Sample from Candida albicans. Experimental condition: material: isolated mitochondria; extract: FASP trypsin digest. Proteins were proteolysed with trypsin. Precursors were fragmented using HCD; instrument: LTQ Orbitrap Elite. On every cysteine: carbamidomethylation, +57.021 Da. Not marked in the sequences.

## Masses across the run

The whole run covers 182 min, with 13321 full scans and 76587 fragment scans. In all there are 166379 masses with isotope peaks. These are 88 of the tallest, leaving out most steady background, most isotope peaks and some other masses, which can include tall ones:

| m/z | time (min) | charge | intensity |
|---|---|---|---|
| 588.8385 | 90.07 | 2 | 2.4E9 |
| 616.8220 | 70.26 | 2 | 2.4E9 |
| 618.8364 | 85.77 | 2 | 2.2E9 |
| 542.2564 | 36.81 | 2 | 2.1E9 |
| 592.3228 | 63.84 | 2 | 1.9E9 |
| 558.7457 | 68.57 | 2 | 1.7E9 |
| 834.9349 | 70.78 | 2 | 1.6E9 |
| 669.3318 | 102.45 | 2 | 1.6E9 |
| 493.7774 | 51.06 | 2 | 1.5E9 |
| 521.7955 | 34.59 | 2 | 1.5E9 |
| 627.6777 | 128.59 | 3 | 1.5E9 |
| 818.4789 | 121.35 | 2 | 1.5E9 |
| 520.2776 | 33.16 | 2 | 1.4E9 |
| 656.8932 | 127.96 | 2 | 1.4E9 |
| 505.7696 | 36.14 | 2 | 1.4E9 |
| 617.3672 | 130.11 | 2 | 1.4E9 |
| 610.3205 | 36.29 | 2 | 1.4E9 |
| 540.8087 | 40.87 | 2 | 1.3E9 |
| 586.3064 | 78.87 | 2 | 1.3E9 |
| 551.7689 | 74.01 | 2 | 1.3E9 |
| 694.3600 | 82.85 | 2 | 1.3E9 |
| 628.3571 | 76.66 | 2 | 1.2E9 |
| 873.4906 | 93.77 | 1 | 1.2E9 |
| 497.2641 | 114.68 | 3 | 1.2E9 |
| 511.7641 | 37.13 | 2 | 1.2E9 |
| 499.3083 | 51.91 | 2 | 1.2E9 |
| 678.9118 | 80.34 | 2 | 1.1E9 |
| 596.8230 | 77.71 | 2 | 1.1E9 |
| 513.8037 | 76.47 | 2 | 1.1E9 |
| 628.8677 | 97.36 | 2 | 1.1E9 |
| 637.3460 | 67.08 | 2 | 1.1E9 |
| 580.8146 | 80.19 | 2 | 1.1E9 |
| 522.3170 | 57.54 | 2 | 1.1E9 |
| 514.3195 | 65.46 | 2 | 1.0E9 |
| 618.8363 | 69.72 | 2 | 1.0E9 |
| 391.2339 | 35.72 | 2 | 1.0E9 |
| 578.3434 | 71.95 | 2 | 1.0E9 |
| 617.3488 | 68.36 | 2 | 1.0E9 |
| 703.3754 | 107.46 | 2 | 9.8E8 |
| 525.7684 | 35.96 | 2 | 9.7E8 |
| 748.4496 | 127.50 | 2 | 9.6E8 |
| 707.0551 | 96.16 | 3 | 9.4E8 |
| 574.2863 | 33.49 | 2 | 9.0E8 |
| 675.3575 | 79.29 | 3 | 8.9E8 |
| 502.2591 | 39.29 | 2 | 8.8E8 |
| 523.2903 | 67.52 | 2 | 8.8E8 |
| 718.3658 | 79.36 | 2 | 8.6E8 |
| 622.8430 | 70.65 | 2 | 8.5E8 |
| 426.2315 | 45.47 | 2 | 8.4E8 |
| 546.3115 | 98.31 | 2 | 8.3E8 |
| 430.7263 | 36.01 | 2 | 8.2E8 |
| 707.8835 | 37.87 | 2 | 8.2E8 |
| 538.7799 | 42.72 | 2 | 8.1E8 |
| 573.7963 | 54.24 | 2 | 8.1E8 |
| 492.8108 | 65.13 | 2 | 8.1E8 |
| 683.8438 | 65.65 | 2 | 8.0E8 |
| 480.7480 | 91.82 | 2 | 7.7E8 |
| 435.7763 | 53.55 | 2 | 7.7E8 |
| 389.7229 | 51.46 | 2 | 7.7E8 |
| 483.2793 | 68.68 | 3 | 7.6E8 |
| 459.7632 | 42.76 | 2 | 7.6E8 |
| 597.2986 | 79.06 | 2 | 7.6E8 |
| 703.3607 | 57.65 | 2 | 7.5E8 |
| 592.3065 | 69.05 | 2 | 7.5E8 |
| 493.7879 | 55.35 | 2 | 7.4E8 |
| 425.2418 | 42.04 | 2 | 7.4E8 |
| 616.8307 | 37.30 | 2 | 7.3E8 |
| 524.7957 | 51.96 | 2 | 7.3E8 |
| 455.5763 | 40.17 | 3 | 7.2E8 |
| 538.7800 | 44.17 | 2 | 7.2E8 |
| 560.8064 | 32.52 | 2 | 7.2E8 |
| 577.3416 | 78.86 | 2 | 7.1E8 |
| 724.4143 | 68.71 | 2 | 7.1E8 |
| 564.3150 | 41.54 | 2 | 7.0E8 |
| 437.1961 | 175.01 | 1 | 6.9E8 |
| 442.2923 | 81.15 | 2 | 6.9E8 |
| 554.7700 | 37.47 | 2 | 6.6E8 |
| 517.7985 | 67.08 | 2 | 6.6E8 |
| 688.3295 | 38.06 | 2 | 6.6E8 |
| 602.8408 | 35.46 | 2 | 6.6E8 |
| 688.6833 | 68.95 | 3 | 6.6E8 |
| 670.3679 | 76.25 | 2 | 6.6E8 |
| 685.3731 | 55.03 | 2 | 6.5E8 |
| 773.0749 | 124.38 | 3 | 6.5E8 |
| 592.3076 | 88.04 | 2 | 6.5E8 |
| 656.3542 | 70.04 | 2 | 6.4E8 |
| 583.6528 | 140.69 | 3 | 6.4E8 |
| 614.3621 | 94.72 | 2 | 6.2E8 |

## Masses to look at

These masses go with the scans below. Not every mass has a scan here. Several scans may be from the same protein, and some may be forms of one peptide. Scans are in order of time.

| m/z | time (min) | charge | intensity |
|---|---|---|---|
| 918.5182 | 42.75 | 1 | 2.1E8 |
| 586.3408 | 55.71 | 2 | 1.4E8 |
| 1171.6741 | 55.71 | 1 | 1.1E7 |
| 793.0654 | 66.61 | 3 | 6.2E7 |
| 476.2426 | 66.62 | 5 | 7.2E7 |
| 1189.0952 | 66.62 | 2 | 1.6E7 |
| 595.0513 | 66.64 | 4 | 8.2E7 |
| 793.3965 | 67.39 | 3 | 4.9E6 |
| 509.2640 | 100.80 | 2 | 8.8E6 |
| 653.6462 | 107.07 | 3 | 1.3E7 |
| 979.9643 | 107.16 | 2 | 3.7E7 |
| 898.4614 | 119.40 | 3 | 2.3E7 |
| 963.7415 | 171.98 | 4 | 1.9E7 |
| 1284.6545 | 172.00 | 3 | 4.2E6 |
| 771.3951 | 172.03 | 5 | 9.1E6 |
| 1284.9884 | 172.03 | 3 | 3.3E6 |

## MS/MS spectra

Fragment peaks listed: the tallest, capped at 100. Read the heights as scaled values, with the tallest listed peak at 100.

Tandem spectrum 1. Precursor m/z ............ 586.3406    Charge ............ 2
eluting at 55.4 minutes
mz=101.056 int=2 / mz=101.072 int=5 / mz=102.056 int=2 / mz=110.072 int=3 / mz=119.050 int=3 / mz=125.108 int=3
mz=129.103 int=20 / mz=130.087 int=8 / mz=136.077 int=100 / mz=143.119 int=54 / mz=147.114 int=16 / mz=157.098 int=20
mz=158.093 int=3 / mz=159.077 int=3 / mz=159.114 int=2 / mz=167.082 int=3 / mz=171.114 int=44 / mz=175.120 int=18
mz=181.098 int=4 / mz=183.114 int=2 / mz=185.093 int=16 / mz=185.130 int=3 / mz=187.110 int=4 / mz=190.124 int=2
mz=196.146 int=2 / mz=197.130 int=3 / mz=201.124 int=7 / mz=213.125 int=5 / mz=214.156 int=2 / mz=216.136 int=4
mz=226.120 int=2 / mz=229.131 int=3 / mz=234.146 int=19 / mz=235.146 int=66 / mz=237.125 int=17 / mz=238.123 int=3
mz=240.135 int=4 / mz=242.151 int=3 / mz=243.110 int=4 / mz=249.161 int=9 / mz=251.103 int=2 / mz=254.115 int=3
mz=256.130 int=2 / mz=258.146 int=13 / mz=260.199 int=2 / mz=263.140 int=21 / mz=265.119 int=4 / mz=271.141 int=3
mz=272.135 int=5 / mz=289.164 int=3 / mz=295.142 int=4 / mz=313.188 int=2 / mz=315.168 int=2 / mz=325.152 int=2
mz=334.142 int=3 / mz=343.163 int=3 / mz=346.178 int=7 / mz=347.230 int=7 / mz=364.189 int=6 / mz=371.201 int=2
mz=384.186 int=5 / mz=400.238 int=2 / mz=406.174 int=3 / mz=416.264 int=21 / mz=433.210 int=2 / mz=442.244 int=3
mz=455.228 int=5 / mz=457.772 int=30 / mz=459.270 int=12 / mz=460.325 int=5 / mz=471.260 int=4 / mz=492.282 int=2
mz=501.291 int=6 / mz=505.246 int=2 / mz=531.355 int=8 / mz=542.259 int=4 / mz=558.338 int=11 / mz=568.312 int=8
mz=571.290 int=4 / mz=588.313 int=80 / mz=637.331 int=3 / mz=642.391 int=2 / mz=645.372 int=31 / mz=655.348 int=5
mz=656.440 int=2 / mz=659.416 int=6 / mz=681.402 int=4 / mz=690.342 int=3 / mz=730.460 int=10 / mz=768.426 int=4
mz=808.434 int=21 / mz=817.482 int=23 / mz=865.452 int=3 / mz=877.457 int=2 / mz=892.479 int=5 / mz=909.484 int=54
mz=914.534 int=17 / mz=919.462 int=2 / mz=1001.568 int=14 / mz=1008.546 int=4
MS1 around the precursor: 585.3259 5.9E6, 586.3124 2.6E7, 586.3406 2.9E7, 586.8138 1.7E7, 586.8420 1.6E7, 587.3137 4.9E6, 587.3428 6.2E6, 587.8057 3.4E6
Annotation:
mz,ion
147.114,y1
234.146,y2
347.230,y3
531.355,y5
659.416,y6
817.482,y8
914.534,y9
457.772,y9²⁺
1001.568,y10
501.291,y10²⁺
171.114,b2
258.146,b3
129.103,y1-H2O
130.087,y1-NH3
216.136,y2-H2O
642.391,y6-NH3
400.238,y8-H2O²⁺
492.282,y10-H2O²⁺
240.135,b3-H2O
1008.546,b11-NH3
143.119,a2
256.130,PSA internal
271.141,AQA internal
313.188,QAL internal
343.163,SPSA internal
455.228,PSAQA internal
568.312,PSAQAL internal
101.072,imm Q
Best hit: AVSPSAQALISK - almost certain

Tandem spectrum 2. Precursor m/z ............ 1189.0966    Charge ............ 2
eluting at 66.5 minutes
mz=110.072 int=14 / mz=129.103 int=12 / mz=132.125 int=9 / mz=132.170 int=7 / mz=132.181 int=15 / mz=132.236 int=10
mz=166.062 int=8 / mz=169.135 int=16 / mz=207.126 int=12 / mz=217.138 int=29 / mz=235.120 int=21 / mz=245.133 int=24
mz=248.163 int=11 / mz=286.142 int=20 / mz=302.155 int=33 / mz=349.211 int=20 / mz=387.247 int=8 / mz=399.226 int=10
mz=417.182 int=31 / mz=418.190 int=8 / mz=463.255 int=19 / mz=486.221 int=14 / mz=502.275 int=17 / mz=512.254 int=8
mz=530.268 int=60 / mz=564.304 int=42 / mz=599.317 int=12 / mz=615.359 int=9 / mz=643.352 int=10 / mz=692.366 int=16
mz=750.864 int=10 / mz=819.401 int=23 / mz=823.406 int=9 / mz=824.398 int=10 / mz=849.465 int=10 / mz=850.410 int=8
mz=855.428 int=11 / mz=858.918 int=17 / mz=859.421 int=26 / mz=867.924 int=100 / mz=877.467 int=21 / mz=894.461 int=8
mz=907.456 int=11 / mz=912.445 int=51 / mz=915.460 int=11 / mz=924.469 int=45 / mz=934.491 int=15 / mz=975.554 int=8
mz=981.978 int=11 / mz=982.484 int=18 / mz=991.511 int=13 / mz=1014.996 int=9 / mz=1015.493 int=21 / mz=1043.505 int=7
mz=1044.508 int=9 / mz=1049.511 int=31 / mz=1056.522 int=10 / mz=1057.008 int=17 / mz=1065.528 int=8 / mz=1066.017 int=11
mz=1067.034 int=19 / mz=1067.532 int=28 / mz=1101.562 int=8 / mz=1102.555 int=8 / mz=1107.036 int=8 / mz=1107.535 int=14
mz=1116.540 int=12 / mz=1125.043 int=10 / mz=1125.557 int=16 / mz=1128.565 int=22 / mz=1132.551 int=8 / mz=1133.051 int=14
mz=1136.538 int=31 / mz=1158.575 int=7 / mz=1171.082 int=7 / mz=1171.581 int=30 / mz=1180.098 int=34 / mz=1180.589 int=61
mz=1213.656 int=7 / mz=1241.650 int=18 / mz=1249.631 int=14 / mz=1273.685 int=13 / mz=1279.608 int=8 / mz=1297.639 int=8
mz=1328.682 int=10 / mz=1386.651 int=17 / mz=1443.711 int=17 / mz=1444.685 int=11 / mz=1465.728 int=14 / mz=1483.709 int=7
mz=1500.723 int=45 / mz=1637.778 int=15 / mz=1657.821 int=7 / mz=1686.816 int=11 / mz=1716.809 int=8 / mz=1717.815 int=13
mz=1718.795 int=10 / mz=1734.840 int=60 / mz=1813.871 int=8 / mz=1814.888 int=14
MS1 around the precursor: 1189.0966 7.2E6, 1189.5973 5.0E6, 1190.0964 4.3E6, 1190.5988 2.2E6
Annotation:
mz,ion
248.163,y2
349.211,y3
463.255,y4
564.304,y5
692.366,y6
855.428,y7
912.445,y8
1049.511,y9
1136.538,y10
1249.631,y11
1443.711,y13
1500.723,y14
750.864,y14²⁺
1637.778,y15
819.401,y15²⁺
1734.840,y16
867.924,y16²⁺
924.469,y17²⁺
981.978,y18²⁺
1067.034,y20²⁺
1132.551,y21²⁺
245.133,b2
302.155,b3
530.268,b5
643.352,b6
877.467,b8
934.491,b9
991.511,b10
1128.565,b11
1241.650,b12
1328.682,b13
1465.728,b14
1813.871,b17
907.456,b17²⁺
1014.996,b19²⁺
1065.528,b20²⁺
129.103,y1-H2O
1483.709,y14-NH3
1716.809,y16-H2O
1717.815,y16-NH3
858.918,y16-H2O²⁺
859.421,y16-NH3²⁺
915.460,y17-H2O²⁺
512.254,b5-H2O
1056.522,b20-H2O²⁺
1057.008,b20-NH3²⁺
1107.036,b21-H2O²⁺
1107.535,b21-NH3²⁺
217.138,a2
502.275,a5
615.359,a6
1213.656,a12
1180.098,precursor-H2O²⁺
1180.589,precursor-NH3²⁺
207.126,PH-CO internal
235.120,PH internal
286.142,GLD internal
399.226,GLDL internal
417.182,MGLD internal
486.221,PHGGH internal
110.072,imm H
982.484,y18²⁺+i
1067.532,y20²⁺+i
1133.051,y21²⁺+i
1814.888,b17+i
Best hit: IMGLDLPHGGHLSHGYQTNTTK - almost certain

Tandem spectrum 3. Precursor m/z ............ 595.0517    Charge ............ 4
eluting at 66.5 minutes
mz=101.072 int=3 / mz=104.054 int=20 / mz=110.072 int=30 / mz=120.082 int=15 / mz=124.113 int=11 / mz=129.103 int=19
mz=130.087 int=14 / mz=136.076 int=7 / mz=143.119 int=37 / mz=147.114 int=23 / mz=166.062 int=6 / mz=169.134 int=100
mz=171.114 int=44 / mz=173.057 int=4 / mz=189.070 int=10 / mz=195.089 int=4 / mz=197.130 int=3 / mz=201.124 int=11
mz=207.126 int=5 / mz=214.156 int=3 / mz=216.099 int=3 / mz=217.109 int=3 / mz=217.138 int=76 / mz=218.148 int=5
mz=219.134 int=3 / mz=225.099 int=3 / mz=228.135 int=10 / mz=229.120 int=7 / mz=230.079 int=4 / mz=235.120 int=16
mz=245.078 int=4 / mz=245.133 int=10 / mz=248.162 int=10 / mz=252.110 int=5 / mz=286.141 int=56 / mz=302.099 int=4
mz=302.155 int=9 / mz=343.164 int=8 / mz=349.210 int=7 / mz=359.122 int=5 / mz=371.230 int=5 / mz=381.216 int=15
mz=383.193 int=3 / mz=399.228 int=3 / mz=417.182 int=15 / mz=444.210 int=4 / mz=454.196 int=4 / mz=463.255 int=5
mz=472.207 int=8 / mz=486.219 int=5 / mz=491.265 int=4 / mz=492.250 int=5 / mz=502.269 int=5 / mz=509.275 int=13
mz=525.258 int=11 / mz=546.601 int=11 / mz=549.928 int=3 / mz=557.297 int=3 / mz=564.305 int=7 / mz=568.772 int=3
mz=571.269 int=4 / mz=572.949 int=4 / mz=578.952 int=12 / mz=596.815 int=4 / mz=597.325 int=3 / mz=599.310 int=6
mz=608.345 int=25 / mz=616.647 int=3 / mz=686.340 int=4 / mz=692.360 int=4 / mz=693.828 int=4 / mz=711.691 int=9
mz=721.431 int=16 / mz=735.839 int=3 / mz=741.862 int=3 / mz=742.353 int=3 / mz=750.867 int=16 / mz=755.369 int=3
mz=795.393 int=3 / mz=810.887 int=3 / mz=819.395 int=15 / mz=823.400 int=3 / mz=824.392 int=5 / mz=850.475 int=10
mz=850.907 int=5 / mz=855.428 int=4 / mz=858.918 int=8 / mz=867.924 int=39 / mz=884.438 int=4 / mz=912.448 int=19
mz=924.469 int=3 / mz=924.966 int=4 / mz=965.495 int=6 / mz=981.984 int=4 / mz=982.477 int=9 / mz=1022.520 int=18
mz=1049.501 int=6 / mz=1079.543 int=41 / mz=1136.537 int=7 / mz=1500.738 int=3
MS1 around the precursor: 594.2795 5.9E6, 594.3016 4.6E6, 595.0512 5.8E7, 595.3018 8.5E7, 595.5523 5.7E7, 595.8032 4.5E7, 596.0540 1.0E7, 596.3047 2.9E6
The same neutral mass as scan 2, at another charge and at about the same time. Shared peaks include that scan's y9, y10, y14, y14²⁺, y15²⁺, y16²⁺, y17²⁺ and y18²⁺.
Annotation:
mz,ion
147.114,y1
248.162,y2
349.210,y3
463.255,y4
564.305,y5
692.360,y6
855.428,y7
912.448,y8
1049.501,y9
525.258,y9²⁺
1136.537,y10
568.772,y10²⁺
1500.738,y14
750.867,y14²⁺
819.395,y15²⁺
546.601,y15³⁺
867.924,y16²⁺
578.952,y16³⁺
924.469,y17²⁺
616.647,y17³⁺
981.984,y18²⁺
711.691,y20³⁺
755.369,y21³⁺
245.133,b2
302.155,b3
129.103,y1-H2O
130.087,y1-NH3
741.862,y14-H2O²⁺
742.353,y14-NH3²⁺
810.887,y15-NH3²⁺
858.918,y16-H2O²⁺
217.138,a2
252.110,HGG internal
286.141,GLD internal
399.228,GLDL internal
417.182,MGLD internal
599.310,PHGGHL internal
101.072,imm Q
104.054,imm M
110.072,imm H
136.076,imm Y
924.966,y17²⁺+i
Best hit: IMGLDLPHGGHLSHGYQTNTTK - almost certain

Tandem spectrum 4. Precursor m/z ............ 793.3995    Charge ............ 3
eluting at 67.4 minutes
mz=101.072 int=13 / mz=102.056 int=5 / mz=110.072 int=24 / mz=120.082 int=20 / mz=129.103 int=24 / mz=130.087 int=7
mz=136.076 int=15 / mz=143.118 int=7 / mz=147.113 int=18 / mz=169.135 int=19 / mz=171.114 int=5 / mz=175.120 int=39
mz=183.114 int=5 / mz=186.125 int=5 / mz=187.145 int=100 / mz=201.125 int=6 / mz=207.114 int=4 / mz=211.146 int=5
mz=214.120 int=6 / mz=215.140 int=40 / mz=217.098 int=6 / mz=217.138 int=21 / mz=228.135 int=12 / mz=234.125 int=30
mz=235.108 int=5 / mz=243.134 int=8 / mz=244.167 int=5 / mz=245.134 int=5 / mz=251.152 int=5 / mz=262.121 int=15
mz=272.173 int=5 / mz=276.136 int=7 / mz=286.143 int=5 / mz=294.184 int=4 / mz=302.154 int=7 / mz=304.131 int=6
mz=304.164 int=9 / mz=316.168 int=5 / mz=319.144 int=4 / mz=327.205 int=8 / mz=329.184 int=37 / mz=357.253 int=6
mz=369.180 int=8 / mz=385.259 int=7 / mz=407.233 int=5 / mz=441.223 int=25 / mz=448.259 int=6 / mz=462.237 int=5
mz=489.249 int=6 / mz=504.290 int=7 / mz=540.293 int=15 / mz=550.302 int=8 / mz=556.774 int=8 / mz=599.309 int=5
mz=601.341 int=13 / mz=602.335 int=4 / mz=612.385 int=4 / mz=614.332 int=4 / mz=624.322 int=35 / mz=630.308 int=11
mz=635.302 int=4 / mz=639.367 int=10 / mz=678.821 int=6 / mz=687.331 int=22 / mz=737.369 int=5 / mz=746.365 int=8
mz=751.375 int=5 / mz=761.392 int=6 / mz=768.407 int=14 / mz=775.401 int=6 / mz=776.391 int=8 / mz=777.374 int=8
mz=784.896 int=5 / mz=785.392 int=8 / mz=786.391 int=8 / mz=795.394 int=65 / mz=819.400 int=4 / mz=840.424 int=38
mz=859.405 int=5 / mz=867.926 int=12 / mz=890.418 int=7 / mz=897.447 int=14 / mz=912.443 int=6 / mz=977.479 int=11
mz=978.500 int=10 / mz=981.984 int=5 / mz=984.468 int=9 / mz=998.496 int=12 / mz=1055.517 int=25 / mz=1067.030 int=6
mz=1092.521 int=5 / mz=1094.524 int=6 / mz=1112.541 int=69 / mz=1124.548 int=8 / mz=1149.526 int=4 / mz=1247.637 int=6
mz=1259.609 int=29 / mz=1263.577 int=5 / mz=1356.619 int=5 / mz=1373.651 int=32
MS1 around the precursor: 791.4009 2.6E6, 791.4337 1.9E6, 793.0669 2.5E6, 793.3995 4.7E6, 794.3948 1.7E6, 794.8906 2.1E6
Annotation:
mz,ion
147.113,y1
912.443,y8
819.400,y15²⁺
867.926,y16²⁺
981.984,y18²⁺
1067.030,y20²⁺
245.134,b2
302.154,b3
129.103,y1-H2O
130.087,y1-NH3
859.405,y16-NH3²⁺
217.138,a2
101.072,imm Q
110.072,imm H
136.076,imm Y
Best hit: IMGLDLPHGGHLSHGYQTNTTK as its M+1 isotope - about even

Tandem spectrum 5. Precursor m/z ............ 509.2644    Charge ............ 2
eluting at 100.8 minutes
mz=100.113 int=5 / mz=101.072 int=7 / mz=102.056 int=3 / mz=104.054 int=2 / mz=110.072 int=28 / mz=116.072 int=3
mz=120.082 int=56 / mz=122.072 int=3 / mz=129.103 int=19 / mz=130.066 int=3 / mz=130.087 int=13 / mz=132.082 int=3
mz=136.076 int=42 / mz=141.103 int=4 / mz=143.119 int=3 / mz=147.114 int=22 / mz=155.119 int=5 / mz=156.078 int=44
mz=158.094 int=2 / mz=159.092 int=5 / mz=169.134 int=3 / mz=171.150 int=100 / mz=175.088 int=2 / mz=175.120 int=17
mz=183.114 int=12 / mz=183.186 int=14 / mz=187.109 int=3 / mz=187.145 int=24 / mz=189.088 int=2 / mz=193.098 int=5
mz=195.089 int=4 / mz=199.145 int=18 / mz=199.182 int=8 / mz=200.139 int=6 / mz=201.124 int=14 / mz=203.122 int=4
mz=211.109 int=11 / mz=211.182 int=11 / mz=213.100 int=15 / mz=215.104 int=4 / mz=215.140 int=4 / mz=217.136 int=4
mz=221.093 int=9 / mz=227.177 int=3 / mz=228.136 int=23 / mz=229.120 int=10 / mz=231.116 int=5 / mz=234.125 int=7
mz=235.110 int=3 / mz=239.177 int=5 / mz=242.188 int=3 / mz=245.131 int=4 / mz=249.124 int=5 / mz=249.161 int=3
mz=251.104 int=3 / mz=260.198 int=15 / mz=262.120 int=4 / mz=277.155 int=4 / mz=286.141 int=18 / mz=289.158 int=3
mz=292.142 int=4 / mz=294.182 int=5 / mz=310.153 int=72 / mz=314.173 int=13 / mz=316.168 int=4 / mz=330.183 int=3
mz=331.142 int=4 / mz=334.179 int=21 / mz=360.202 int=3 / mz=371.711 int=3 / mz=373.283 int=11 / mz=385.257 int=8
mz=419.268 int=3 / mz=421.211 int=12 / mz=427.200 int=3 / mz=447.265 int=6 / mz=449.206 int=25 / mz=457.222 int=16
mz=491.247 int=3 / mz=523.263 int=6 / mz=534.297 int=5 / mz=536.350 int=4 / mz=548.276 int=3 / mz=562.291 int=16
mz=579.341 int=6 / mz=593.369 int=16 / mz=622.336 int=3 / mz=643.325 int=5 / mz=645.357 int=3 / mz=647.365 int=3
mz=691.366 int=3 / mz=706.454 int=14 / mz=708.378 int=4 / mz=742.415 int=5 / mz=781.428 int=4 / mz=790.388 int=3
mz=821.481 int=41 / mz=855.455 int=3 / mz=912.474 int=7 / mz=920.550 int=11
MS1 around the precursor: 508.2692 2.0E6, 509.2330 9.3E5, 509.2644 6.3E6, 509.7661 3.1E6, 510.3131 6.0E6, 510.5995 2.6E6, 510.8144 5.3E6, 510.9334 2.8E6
Annotation:
mz,ion
156.078,y1
213.100,y2
310.153,y3
457.222,y4
643.325,y6
790.388,y7
228.136,b2
708.378,b6
195.089,y2-H2O
292.142,y3-H2O
211.109,b2-NH3
200.139,a2
316.168,FSV-H2O internal
334.179,FSV internal
110.072,imm H
120.082,imm F
Best hit: INFSVFPGH - almost certain

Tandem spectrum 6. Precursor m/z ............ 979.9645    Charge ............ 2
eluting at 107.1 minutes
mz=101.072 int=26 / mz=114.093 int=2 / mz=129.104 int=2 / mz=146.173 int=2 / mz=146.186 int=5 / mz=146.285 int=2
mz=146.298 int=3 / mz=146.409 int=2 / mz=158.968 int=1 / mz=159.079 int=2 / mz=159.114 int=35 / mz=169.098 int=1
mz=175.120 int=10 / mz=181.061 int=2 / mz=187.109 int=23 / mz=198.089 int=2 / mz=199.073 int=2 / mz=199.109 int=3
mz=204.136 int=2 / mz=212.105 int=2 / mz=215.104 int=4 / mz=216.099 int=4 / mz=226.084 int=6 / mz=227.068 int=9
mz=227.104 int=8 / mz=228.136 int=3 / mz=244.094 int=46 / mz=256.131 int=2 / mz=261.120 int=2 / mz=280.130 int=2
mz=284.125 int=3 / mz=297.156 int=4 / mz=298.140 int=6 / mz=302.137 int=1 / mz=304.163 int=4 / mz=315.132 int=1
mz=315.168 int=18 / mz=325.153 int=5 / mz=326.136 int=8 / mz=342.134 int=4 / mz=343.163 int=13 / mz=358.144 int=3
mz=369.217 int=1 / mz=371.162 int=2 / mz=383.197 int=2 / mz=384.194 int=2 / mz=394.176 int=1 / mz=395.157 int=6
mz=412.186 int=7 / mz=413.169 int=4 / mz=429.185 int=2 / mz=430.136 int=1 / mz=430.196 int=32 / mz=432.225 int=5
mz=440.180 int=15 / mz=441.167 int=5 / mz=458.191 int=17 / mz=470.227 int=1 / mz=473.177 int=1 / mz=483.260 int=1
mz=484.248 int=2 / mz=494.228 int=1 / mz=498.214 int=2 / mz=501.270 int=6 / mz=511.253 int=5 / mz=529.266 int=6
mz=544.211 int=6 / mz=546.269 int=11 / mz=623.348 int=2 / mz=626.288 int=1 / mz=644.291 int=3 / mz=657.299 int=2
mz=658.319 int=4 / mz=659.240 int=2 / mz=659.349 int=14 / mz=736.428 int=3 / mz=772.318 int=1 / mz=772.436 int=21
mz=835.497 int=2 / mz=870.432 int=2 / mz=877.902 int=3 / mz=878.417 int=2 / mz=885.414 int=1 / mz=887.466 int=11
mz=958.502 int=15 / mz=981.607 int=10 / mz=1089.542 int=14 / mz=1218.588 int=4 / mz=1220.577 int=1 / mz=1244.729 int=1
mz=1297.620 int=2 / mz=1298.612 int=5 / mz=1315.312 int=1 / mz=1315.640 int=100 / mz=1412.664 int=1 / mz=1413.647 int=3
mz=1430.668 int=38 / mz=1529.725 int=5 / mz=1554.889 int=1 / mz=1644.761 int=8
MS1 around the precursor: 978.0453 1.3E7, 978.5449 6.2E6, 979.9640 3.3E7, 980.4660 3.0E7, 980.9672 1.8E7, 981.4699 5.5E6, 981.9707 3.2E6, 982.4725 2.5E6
Annotation:
mz,ion
175.120,y1
304.163,y2
432.225,y3
546.269,y4
659.349,y5
772.436,y6
887.466,y7
958.502,y8
1089.542,y9
1218.588,y10
1315.640,y11
658.319,y11²⁺
1430.668,y12
1529.725,y13
1644.761,y14
187.109,b2
315.168,b3
430.196,b4
529.266,b5
644.291,b6
870.432,y7-NH3
1297.620,y11-H2O
1298.612,y11-NH3
1412.664,y12-H2O
877.902,y15-H2O²⁺
169.098,b2-H2O
297.156,b3-H2O
298.140,b3-NH3
412.186,b4-H2O
413.169,b4-NH3
511.253,b5-H2O
626.288,b6-H2O
159.114,a2
501.270,a5
199.109,PE-CO internal
215.104,DV internal
216.099,QD-CO internal
227.104,PE internal
228.136,VQ internal
244.094,QD internal
342.134,DPE internal
343.163,VQD internal
358.144,PEM internal
429.185,PEMA internal
458.191,QDVD internal
544.211,PEMAD internal
657.299,PEMADI internal
101.072,imm Q
Best hit: SVQDVDPEMADILNQER - almost certain

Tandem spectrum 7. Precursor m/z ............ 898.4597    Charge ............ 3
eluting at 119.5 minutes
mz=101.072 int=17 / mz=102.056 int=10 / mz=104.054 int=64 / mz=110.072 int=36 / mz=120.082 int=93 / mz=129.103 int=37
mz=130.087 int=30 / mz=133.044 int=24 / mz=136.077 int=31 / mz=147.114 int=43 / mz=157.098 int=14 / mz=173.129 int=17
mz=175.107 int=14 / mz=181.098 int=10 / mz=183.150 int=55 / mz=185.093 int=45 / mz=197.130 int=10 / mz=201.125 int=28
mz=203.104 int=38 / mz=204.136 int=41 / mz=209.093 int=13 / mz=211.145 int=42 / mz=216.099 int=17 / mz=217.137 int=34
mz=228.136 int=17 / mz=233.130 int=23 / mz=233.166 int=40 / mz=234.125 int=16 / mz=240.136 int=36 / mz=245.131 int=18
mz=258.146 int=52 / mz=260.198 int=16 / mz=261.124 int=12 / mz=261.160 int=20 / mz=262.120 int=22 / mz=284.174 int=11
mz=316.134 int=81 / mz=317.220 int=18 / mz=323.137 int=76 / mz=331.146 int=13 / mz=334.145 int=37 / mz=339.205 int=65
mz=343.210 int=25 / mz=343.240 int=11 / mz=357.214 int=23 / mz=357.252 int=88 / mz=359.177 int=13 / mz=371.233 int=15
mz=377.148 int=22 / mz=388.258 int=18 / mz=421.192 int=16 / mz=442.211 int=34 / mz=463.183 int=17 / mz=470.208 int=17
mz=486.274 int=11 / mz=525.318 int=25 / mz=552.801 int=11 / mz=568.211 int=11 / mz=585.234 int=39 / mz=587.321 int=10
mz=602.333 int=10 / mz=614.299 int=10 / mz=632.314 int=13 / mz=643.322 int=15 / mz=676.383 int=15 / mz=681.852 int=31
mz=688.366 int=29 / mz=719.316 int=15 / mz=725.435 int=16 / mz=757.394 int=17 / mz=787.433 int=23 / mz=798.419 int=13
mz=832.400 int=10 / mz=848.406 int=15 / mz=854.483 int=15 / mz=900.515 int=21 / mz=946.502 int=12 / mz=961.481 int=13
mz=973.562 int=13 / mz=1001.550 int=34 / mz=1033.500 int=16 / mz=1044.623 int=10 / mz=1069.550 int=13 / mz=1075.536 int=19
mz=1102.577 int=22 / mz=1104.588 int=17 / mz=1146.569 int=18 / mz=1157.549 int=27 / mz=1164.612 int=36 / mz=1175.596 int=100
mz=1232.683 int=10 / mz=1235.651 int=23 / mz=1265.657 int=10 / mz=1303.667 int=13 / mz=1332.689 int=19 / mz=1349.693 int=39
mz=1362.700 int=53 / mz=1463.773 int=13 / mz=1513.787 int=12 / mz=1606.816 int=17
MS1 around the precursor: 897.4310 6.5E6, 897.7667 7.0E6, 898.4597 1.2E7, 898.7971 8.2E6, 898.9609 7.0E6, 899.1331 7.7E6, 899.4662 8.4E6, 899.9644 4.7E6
Annotation:
mz,ion
147.114,y1
284.174,y2
486.274,y4
587.321,y5
688.366,y6
787.433,y7
900.515,y8
1102.577,y10
1265.657,y11
1362.700,y12
681.852,y12²⁺
1606.816,y14
1033.500,y19²⁺
201.125,b2
258.146,b3
371.233,b4
129.103,y1-H2O
130.087,y1-NH3
240.136,b3-H2O
1069.550,b12-H2O
173.129,a2
216.099,SAG internal
228.136,AGV internal
357.214,SGLV internal
463.183,PYSD internal
110.072,imm H
120.082,imm F
136.077,imm Y
Best hit: ISGLVSAGVTDSPFPYSDIVTTTTHK - almost certain

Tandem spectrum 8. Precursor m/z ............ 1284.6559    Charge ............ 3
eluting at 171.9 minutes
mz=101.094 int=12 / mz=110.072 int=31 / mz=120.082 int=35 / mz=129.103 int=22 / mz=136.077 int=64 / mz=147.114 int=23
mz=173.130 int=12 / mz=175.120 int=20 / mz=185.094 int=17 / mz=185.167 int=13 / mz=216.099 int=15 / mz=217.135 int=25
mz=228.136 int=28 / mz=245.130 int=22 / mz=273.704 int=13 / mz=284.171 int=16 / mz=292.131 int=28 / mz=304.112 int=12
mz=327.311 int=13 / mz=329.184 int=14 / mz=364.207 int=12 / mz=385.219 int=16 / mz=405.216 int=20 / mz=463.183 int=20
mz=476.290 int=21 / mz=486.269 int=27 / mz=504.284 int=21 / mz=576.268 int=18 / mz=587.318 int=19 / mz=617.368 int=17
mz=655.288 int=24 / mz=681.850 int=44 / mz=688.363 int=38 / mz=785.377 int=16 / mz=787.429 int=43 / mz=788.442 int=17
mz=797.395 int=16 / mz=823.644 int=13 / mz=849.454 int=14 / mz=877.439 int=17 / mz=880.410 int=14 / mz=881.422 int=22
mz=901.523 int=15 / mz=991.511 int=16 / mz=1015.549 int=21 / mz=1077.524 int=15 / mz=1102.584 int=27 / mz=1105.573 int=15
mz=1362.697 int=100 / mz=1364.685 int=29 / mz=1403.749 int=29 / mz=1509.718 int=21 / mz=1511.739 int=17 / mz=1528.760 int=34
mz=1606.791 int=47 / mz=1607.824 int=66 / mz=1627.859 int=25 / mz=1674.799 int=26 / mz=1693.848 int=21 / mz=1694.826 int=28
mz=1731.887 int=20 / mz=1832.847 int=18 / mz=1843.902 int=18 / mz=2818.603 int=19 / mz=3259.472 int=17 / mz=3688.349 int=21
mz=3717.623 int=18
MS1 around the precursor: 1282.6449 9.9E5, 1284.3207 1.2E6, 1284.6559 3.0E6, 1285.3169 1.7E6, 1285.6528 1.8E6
Annotation:
mz,ion
147.114,y1
284.171,y2
385.219,y3
486.269,y4
587.318,y5
688.363,y6
787.429,y7
1015.549,y9
1102.584,y10
1362.697,y12
681.850,y12²⁺
1606.791,y14
1693.848,y15
228.136,b3
504.284,b5
617.368,b6
1528.760,b15
1627.859,b16
1843.902,b36-H2O²⁺
129.103,a2
476.290,a5
185.094,SP internal
216.099,SAG internal
217.135,PF-CO internal
245.130,PF internal
292.131,GAY internal
304.112,TDS internal
329.184,AGVT internal
405.216,GAYL internal
463.183,PYSD internal
576.268,PYSDI internal
110.072,imm H
120.082,imm F
136.077,imm Y
Best hit: VGAYLLSDMAHISGLVSAGVTDSPFPYSDIVTTTTHK as its M+1 isotope - highly likely

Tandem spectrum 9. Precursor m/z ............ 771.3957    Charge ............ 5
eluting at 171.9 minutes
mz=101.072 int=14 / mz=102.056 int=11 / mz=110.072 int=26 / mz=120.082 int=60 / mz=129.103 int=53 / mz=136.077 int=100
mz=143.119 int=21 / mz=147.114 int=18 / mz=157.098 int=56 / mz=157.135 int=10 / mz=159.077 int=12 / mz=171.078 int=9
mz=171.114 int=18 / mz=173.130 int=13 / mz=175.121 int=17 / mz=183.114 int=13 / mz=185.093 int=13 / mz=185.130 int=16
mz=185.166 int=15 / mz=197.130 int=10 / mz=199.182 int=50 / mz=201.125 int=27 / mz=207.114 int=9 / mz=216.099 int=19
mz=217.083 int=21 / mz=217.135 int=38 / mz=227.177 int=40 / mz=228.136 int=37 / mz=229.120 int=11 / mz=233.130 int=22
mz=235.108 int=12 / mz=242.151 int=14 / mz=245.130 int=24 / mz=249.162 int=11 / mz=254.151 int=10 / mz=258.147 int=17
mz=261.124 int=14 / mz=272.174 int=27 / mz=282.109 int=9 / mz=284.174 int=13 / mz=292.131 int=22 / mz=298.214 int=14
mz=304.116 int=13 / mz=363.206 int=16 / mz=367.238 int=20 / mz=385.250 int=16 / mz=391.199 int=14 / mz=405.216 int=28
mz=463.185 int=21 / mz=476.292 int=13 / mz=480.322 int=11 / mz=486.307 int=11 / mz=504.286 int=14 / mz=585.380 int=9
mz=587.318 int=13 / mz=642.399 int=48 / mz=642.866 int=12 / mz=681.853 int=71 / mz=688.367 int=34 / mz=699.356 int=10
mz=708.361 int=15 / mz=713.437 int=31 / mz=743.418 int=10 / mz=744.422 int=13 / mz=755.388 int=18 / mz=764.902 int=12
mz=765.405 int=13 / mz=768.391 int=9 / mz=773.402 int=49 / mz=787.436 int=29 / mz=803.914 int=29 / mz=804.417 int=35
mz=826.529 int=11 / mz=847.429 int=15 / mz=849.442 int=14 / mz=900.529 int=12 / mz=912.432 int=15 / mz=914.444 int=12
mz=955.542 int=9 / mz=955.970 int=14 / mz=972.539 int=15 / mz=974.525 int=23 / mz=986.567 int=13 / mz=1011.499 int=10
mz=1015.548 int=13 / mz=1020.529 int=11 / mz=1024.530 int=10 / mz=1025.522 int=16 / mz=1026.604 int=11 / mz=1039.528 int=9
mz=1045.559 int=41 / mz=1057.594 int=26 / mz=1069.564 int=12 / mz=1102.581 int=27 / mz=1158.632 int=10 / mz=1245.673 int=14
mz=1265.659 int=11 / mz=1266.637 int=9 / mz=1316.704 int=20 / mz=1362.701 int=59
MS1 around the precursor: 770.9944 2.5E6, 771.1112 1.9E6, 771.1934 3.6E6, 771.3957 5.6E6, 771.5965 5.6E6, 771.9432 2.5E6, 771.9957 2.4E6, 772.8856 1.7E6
Annotation:
mz,ion
147.114,y1
284.174,y2
587.318,y5
688.367,y6
787.436,y7
900.529,y8
1015.548,y9
1102.581,y10
1362.701,y12
681.853,y12²⁺
755.388,y13²⁺
803.914,y14²⁺
847.429,y15²⁺
157.098,b2
228.136,b3
391.199,b4
504.286,b5
708.361,b14²⁺
764.902,b15²⁺
699.356,b14-H2O²⁺
129.103,a2
363.206,a4
476.292,a5
216.099,SAG internal
258.147,ISG internal
292.131,GAY internal
304.116,TDS internal
405.216,GAYL internal
463.185,PYSD internal
110.072,imm H
120.082,imm F
136.077,imm Y
765.405,b15²⁺+i
804.417,y14²⁺+i
Best hit: VGAYLLSDMAHISGLVSAGVTDSPFPYSDIVTTTTHK as its M+2 isotope - almost certain

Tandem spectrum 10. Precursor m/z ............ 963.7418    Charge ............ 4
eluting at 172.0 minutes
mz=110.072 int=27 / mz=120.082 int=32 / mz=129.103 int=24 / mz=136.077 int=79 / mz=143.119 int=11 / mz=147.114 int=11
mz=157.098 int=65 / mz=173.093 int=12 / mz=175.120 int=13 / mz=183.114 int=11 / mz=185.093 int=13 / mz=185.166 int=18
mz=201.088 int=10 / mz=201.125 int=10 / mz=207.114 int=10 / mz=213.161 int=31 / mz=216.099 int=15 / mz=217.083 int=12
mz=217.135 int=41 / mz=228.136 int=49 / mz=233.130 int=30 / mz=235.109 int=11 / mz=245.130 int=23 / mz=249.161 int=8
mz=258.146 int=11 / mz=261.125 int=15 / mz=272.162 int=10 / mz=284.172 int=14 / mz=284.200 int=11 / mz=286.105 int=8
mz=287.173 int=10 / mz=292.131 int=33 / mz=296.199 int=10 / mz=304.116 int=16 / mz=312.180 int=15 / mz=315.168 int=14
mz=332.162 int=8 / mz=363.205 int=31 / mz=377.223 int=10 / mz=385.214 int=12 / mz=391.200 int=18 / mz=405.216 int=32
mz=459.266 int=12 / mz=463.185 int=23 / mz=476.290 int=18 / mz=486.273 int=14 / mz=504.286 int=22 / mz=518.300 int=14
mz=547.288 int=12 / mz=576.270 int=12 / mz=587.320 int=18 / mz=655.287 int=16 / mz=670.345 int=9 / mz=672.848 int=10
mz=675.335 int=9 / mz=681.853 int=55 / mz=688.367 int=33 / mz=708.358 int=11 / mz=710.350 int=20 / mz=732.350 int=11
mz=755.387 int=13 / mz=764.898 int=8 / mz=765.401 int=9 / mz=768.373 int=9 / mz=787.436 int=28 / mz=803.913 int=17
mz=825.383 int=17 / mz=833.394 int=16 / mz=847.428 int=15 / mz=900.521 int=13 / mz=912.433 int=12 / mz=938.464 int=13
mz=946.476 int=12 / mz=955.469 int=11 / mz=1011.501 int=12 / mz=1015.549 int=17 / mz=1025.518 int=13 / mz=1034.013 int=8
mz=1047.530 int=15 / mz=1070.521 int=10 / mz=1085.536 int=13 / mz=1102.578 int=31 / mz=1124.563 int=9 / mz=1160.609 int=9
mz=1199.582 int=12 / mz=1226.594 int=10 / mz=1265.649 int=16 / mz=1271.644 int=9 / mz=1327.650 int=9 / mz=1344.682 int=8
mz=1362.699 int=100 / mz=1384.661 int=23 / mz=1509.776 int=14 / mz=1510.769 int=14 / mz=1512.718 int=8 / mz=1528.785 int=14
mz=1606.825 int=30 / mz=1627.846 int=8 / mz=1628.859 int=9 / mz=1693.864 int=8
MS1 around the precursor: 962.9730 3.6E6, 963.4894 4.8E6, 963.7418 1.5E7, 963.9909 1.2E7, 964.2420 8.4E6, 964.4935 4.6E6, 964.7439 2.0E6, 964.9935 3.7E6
Annotation:
mz,ion
147.114,y1
284.172,y2
486.273,y4
587.320,y5
688.367,y6
787.436,y7
900.521,y8
1015.549,y9
1102.578,y10
1265.649,y11
1362.699,y12
681.853,y12²⁺
1509.776,y13
755.387,y13²⁺
1606.825,y14
803.913,y14²⁺
1693.864,y15
847.428,y15²⁺
955.469,y17²⁺
670.345,y18³⁺
1011.501,y29³⁺
157.098,b2
228.136,b3
391.200,b4
504.286,b5
1271.644,b12
708.358,b14²⁺
1528.785,b15
764.898,b15²⁺
1627.846,b16
1344.682,y12-H2O
672.848,y12-H2O²⁺
1510.769,b15-H2O
129.103,a2
363.205,a4
476.290,a5
183.114,LS-H2O internal
185.093,SP internal
185.166,LV-CO internal
201.125,LS internal
207.114,AY-CO internal
213.161,LV internal
216.099,SAG internal
217.083,TD internal
217.135,PF-CO internal
233.130,PY-CO internal
235.109,AY internal
245.130,PF internal
258.146,ISG internal
261.125,PY internal
286.105,TDS-H2O internal
292.131,GAY internal
304.116,TDS internal
315.168,VSAG internal
332.162,SPF internal
405.216,GAYL internal
463.185,PYSD internal
576.270,PYSDI internal
675.335,PYSDIV internal
110.072,imm H
120.082,imm F
136.077,imm Y
765.401,b15²⁺+i
1628.859,b16+i
Best hit: VGAYLLSDMAHISGLVSAGVTDSPFPYSDIVTTTTHK as its M+1 isotope - almost certain

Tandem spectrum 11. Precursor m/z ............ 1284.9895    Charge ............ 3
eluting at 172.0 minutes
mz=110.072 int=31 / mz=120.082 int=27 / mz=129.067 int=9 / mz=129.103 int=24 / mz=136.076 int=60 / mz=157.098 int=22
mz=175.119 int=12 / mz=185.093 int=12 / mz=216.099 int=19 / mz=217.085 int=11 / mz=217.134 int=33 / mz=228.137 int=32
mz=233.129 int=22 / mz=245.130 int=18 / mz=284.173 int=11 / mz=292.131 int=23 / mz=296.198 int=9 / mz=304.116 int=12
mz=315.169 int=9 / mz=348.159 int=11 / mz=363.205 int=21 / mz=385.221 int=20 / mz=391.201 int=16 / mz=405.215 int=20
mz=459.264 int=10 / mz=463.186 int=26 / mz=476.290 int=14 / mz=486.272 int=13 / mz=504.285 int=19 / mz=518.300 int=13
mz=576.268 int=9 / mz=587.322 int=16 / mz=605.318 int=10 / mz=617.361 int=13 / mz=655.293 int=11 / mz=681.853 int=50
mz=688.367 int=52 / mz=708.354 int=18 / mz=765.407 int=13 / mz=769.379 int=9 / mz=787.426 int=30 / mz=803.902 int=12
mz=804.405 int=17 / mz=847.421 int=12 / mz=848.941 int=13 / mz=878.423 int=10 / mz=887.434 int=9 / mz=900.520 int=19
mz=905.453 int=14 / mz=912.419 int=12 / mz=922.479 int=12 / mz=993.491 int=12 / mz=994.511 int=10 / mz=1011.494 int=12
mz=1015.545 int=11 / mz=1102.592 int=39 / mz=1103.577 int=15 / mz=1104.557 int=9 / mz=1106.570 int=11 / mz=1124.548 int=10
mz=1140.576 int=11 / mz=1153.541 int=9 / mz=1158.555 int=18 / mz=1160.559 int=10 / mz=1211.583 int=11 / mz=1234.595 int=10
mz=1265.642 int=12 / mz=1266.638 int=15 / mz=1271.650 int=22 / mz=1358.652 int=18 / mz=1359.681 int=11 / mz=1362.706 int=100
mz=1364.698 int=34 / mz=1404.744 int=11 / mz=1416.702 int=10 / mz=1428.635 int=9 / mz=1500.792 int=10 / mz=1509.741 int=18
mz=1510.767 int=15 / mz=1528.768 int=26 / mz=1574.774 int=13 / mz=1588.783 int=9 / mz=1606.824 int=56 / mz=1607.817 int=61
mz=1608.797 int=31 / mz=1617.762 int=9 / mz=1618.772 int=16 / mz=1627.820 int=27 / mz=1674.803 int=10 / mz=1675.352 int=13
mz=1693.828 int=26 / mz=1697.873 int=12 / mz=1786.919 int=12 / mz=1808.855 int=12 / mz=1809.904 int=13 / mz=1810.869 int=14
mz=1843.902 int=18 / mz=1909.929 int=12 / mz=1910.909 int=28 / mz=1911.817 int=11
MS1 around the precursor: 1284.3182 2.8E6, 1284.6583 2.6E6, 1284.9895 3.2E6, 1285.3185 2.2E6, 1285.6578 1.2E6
Annotation:
mz,ion
284.173,y2
385.221,y3
486.272,y4
587.322,y5
688.367,y6
787.426,y7
900.520,y8
1015.545,y9
1102.592,y10
1265.642,y11
1362.706,y12
681.853,y12²⁺
1509.741,y13
1606.824,y14
803.902,y14²⁺
1693.828,y15
847.421,y15²⁺
1808.855,y16
1909.929,y17
1617.762,y31²⁺
157.098,b2
228.137,b3
391.201,b4
504.285,b5
617.361,b6
1158.555,b11
1271.650,b12
1358.652,b13
708.354,b14²⁺
1528.768,b15
1627.820,b16
1588.783,y14-H2O
1153.541,y22-NH3²⁺
1608.797,y31-H2O²⁺
1510.767,b15-H2O
848.941,b17-H2O²⁺
1843.902,b36-H2O²⁺
129.103,a2
363.205,a4
476.290,a5
1500.792,a15
129.067,GA internal
185.093,SP internal
216.099,SAG internal
217.085,TD internal
217.134,PF-CO internal
245.130,PF internal
292.131,GAY internal
304.116,TDS internal
315.169,VSAG internal
348.159,PYS internal
405.215,GAYL internal
463.186,PYSD internal
576.268,PYSDI internal
110.072,imm H
120.082,imm F
136.076,imm Y
804.405,y14²⁺+i
1266.638,y11+i
1607.817,y14+i
Best hit: VGAYLLSDMAHISGLVSAGVTDSPFPYSDIVTTTTHK as its M+2 isotope - almost certain

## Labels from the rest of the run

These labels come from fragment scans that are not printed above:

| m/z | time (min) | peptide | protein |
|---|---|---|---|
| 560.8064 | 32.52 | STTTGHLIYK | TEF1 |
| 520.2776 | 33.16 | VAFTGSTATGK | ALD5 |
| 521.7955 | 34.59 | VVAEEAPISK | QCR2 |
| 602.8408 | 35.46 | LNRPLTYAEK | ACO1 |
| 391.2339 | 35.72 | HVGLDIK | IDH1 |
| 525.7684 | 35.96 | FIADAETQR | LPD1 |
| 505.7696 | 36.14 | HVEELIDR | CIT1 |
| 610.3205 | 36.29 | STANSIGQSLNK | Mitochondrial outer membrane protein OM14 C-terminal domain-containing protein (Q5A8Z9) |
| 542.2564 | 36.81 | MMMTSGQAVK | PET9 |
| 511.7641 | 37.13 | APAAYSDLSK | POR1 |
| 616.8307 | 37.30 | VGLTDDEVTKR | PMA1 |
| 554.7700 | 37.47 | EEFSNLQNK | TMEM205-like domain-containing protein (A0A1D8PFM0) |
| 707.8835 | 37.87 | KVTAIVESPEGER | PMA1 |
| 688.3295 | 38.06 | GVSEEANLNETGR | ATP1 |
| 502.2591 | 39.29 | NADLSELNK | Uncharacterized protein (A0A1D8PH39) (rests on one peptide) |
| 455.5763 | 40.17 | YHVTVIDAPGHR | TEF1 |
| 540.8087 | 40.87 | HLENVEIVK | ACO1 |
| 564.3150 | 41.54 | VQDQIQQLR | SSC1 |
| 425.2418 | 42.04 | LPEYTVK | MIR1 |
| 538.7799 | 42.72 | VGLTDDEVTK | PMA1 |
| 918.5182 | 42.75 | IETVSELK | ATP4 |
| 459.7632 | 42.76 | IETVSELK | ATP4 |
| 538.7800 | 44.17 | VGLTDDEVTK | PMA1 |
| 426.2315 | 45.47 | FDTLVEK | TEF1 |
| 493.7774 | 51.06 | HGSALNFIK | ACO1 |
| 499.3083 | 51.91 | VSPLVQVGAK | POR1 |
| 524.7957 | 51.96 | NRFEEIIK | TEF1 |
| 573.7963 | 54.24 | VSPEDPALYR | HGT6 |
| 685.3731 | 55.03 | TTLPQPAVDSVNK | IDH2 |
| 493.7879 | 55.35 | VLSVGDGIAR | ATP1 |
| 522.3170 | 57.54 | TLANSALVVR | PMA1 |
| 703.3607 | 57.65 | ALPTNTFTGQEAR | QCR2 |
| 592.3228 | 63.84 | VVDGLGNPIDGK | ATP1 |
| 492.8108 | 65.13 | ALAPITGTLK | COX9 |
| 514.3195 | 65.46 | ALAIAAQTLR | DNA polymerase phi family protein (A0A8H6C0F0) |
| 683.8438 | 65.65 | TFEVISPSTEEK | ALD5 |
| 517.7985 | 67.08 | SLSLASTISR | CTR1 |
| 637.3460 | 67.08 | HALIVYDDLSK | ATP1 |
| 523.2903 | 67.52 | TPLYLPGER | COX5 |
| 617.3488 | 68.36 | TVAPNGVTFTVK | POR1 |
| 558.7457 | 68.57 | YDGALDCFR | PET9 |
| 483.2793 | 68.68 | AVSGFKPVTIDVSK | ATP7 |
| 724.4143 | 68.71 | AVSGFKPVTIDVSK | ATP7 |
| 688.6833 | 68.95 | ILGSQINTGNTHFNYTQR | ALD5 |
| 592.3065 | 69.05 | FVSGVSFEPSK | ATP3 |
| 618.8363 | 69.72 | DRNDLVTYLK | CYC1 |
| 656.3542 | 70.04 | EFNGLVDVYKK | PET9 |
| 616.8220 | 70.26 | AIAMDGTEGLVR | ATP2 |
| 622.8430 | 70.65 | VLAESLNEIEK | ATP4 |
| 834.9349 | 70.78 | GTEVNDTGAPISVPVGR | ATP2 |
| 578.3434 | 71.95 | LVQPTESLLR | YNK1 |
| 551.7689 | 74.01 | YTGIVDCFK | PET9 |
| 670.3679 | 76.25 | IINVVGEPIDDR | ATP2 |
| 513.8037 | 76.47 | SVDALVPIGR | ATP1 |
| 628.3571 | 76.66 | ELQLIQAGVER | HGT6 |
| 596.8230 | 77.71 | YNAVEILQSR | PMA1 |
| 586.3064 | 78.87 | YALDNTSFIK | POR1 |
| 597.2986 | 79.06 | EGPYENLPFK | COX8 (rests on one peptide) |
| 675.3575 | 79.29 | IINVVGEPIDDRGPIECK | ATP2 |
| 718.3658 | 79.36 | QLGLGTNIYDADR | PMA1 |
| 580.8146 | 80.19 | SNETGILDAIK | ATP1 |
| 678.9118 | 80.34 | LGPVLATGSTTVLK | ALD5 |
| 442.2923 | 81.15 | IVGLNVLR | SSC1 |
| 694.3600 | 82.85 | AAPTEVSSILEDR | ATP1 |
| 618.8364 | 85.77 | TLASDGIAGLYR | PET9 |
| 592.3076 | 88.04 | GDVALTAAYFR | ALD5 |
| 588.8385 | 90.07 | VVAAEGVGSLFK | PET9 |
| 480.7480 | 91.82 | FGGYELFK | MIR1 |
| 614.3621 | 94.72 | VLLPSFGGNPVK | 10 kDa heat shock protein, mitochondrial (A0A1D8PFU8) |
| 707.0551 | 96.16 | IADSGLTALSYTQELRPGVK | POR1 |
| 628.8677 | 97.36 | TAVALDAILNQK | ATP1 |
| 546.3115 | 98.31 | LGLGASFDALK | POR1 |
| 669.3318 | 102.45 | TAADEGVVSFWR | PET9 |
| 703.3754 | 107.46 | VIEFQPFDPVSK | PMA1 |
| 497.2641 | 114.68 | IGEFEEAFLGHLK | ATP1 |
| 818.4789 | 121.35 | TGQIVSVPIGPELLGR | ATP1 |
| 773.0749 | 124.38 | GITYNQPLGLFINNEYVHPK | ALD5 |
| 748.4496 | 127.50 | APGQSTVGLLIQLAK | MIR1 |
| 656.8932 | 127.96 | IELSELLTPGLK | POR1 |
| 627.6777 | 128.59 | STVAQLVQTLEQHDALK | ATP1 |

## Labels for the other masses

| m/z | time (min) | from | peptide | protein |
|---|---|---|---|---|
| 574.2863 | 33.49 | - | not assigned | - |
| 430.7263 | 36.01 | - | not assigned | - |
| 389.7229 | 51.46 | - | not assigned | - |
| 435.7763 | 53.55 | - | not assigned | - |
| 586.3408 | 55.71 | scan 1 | AVSPSAQALISK | SHM1 |
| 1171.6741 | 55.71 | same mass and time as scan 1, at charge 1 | AVSPSAQALISK | SHM1 |
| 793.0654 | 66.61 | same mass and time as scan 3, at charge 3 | IMGLDLPHGGHLSHGYQTNTTK | a variant or close relative of SHM1 |
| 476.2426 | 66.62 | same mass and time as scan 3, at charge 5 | IMGLDLPHGGHLSHGYQTNTTK | a variant or close relative of SHM1 |
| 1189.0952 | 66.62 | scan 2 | IMGLDLPHGGHLSHGYQTNTTK | a variant or close relative of SHM1 |
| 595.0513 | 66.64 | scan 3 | IMGLDLPHGGHLSHGYQTNTTK | a variant or close relative of SHM1 |
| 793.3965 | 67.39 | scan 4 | IMGLDLPHGGHLSHGYQTNTTK as its M+1 isotope (uncertain) | a variant or close relative of SHM1, if the peptide is right |
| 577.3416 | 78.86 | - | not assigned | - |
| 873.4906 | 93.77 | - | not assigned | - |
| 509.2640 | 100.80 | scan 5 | INFSVFPGH | a variant or close relative of SHM1 |
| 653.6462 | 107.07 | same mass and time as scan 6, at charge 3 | SVQDVDPEMADILNQER | SHM1 |
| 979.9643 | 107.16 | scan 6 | SVQDVDPEMADILNQER | SHM1 |
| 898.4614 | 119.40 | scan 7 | ISGLVSAGVTDSPFPYSDIVTTTTHK | a variant or close relative of SHM1 |
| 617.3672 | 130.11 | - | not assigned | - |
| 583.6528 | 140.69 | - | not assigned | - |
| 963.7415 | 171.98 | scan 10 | VGAYLLSDMAHISGLVSAGVTDSPFPYSDIVTTTTHK as its M+1 isotope | a variant or close relative of SHM1 |
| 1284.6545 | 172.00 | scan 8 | VGAYLLSDMAHISGLVSAGVTDSPFPYSDIVTTTTHK as its M+1 isotope | a variant or close relative of SHM1 |
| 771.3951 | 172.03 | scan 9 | VGAYLLSDMAHISGLVSAGVTDSPFPYSDIVTTTTHK as its M+2 isotope | a variant or close relative of SHM1 |
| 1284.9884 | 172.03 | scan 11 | VGAYLLSDMAHISGLVSAGVTDSPFPYSDIVTTTTHK as its M+2 isotope | a variant or close relative of SHM1 |
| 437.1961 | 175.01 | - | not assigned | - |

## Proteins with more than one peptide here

- Scans 1, 2, 3, 5, 6, 7, 8, 9, 10 and 11: 6 peptides of Serine hydroxymethyltransferase, mitochondrial (SHM1, O13425) or of its close relatives. Scan 4 may belong here too.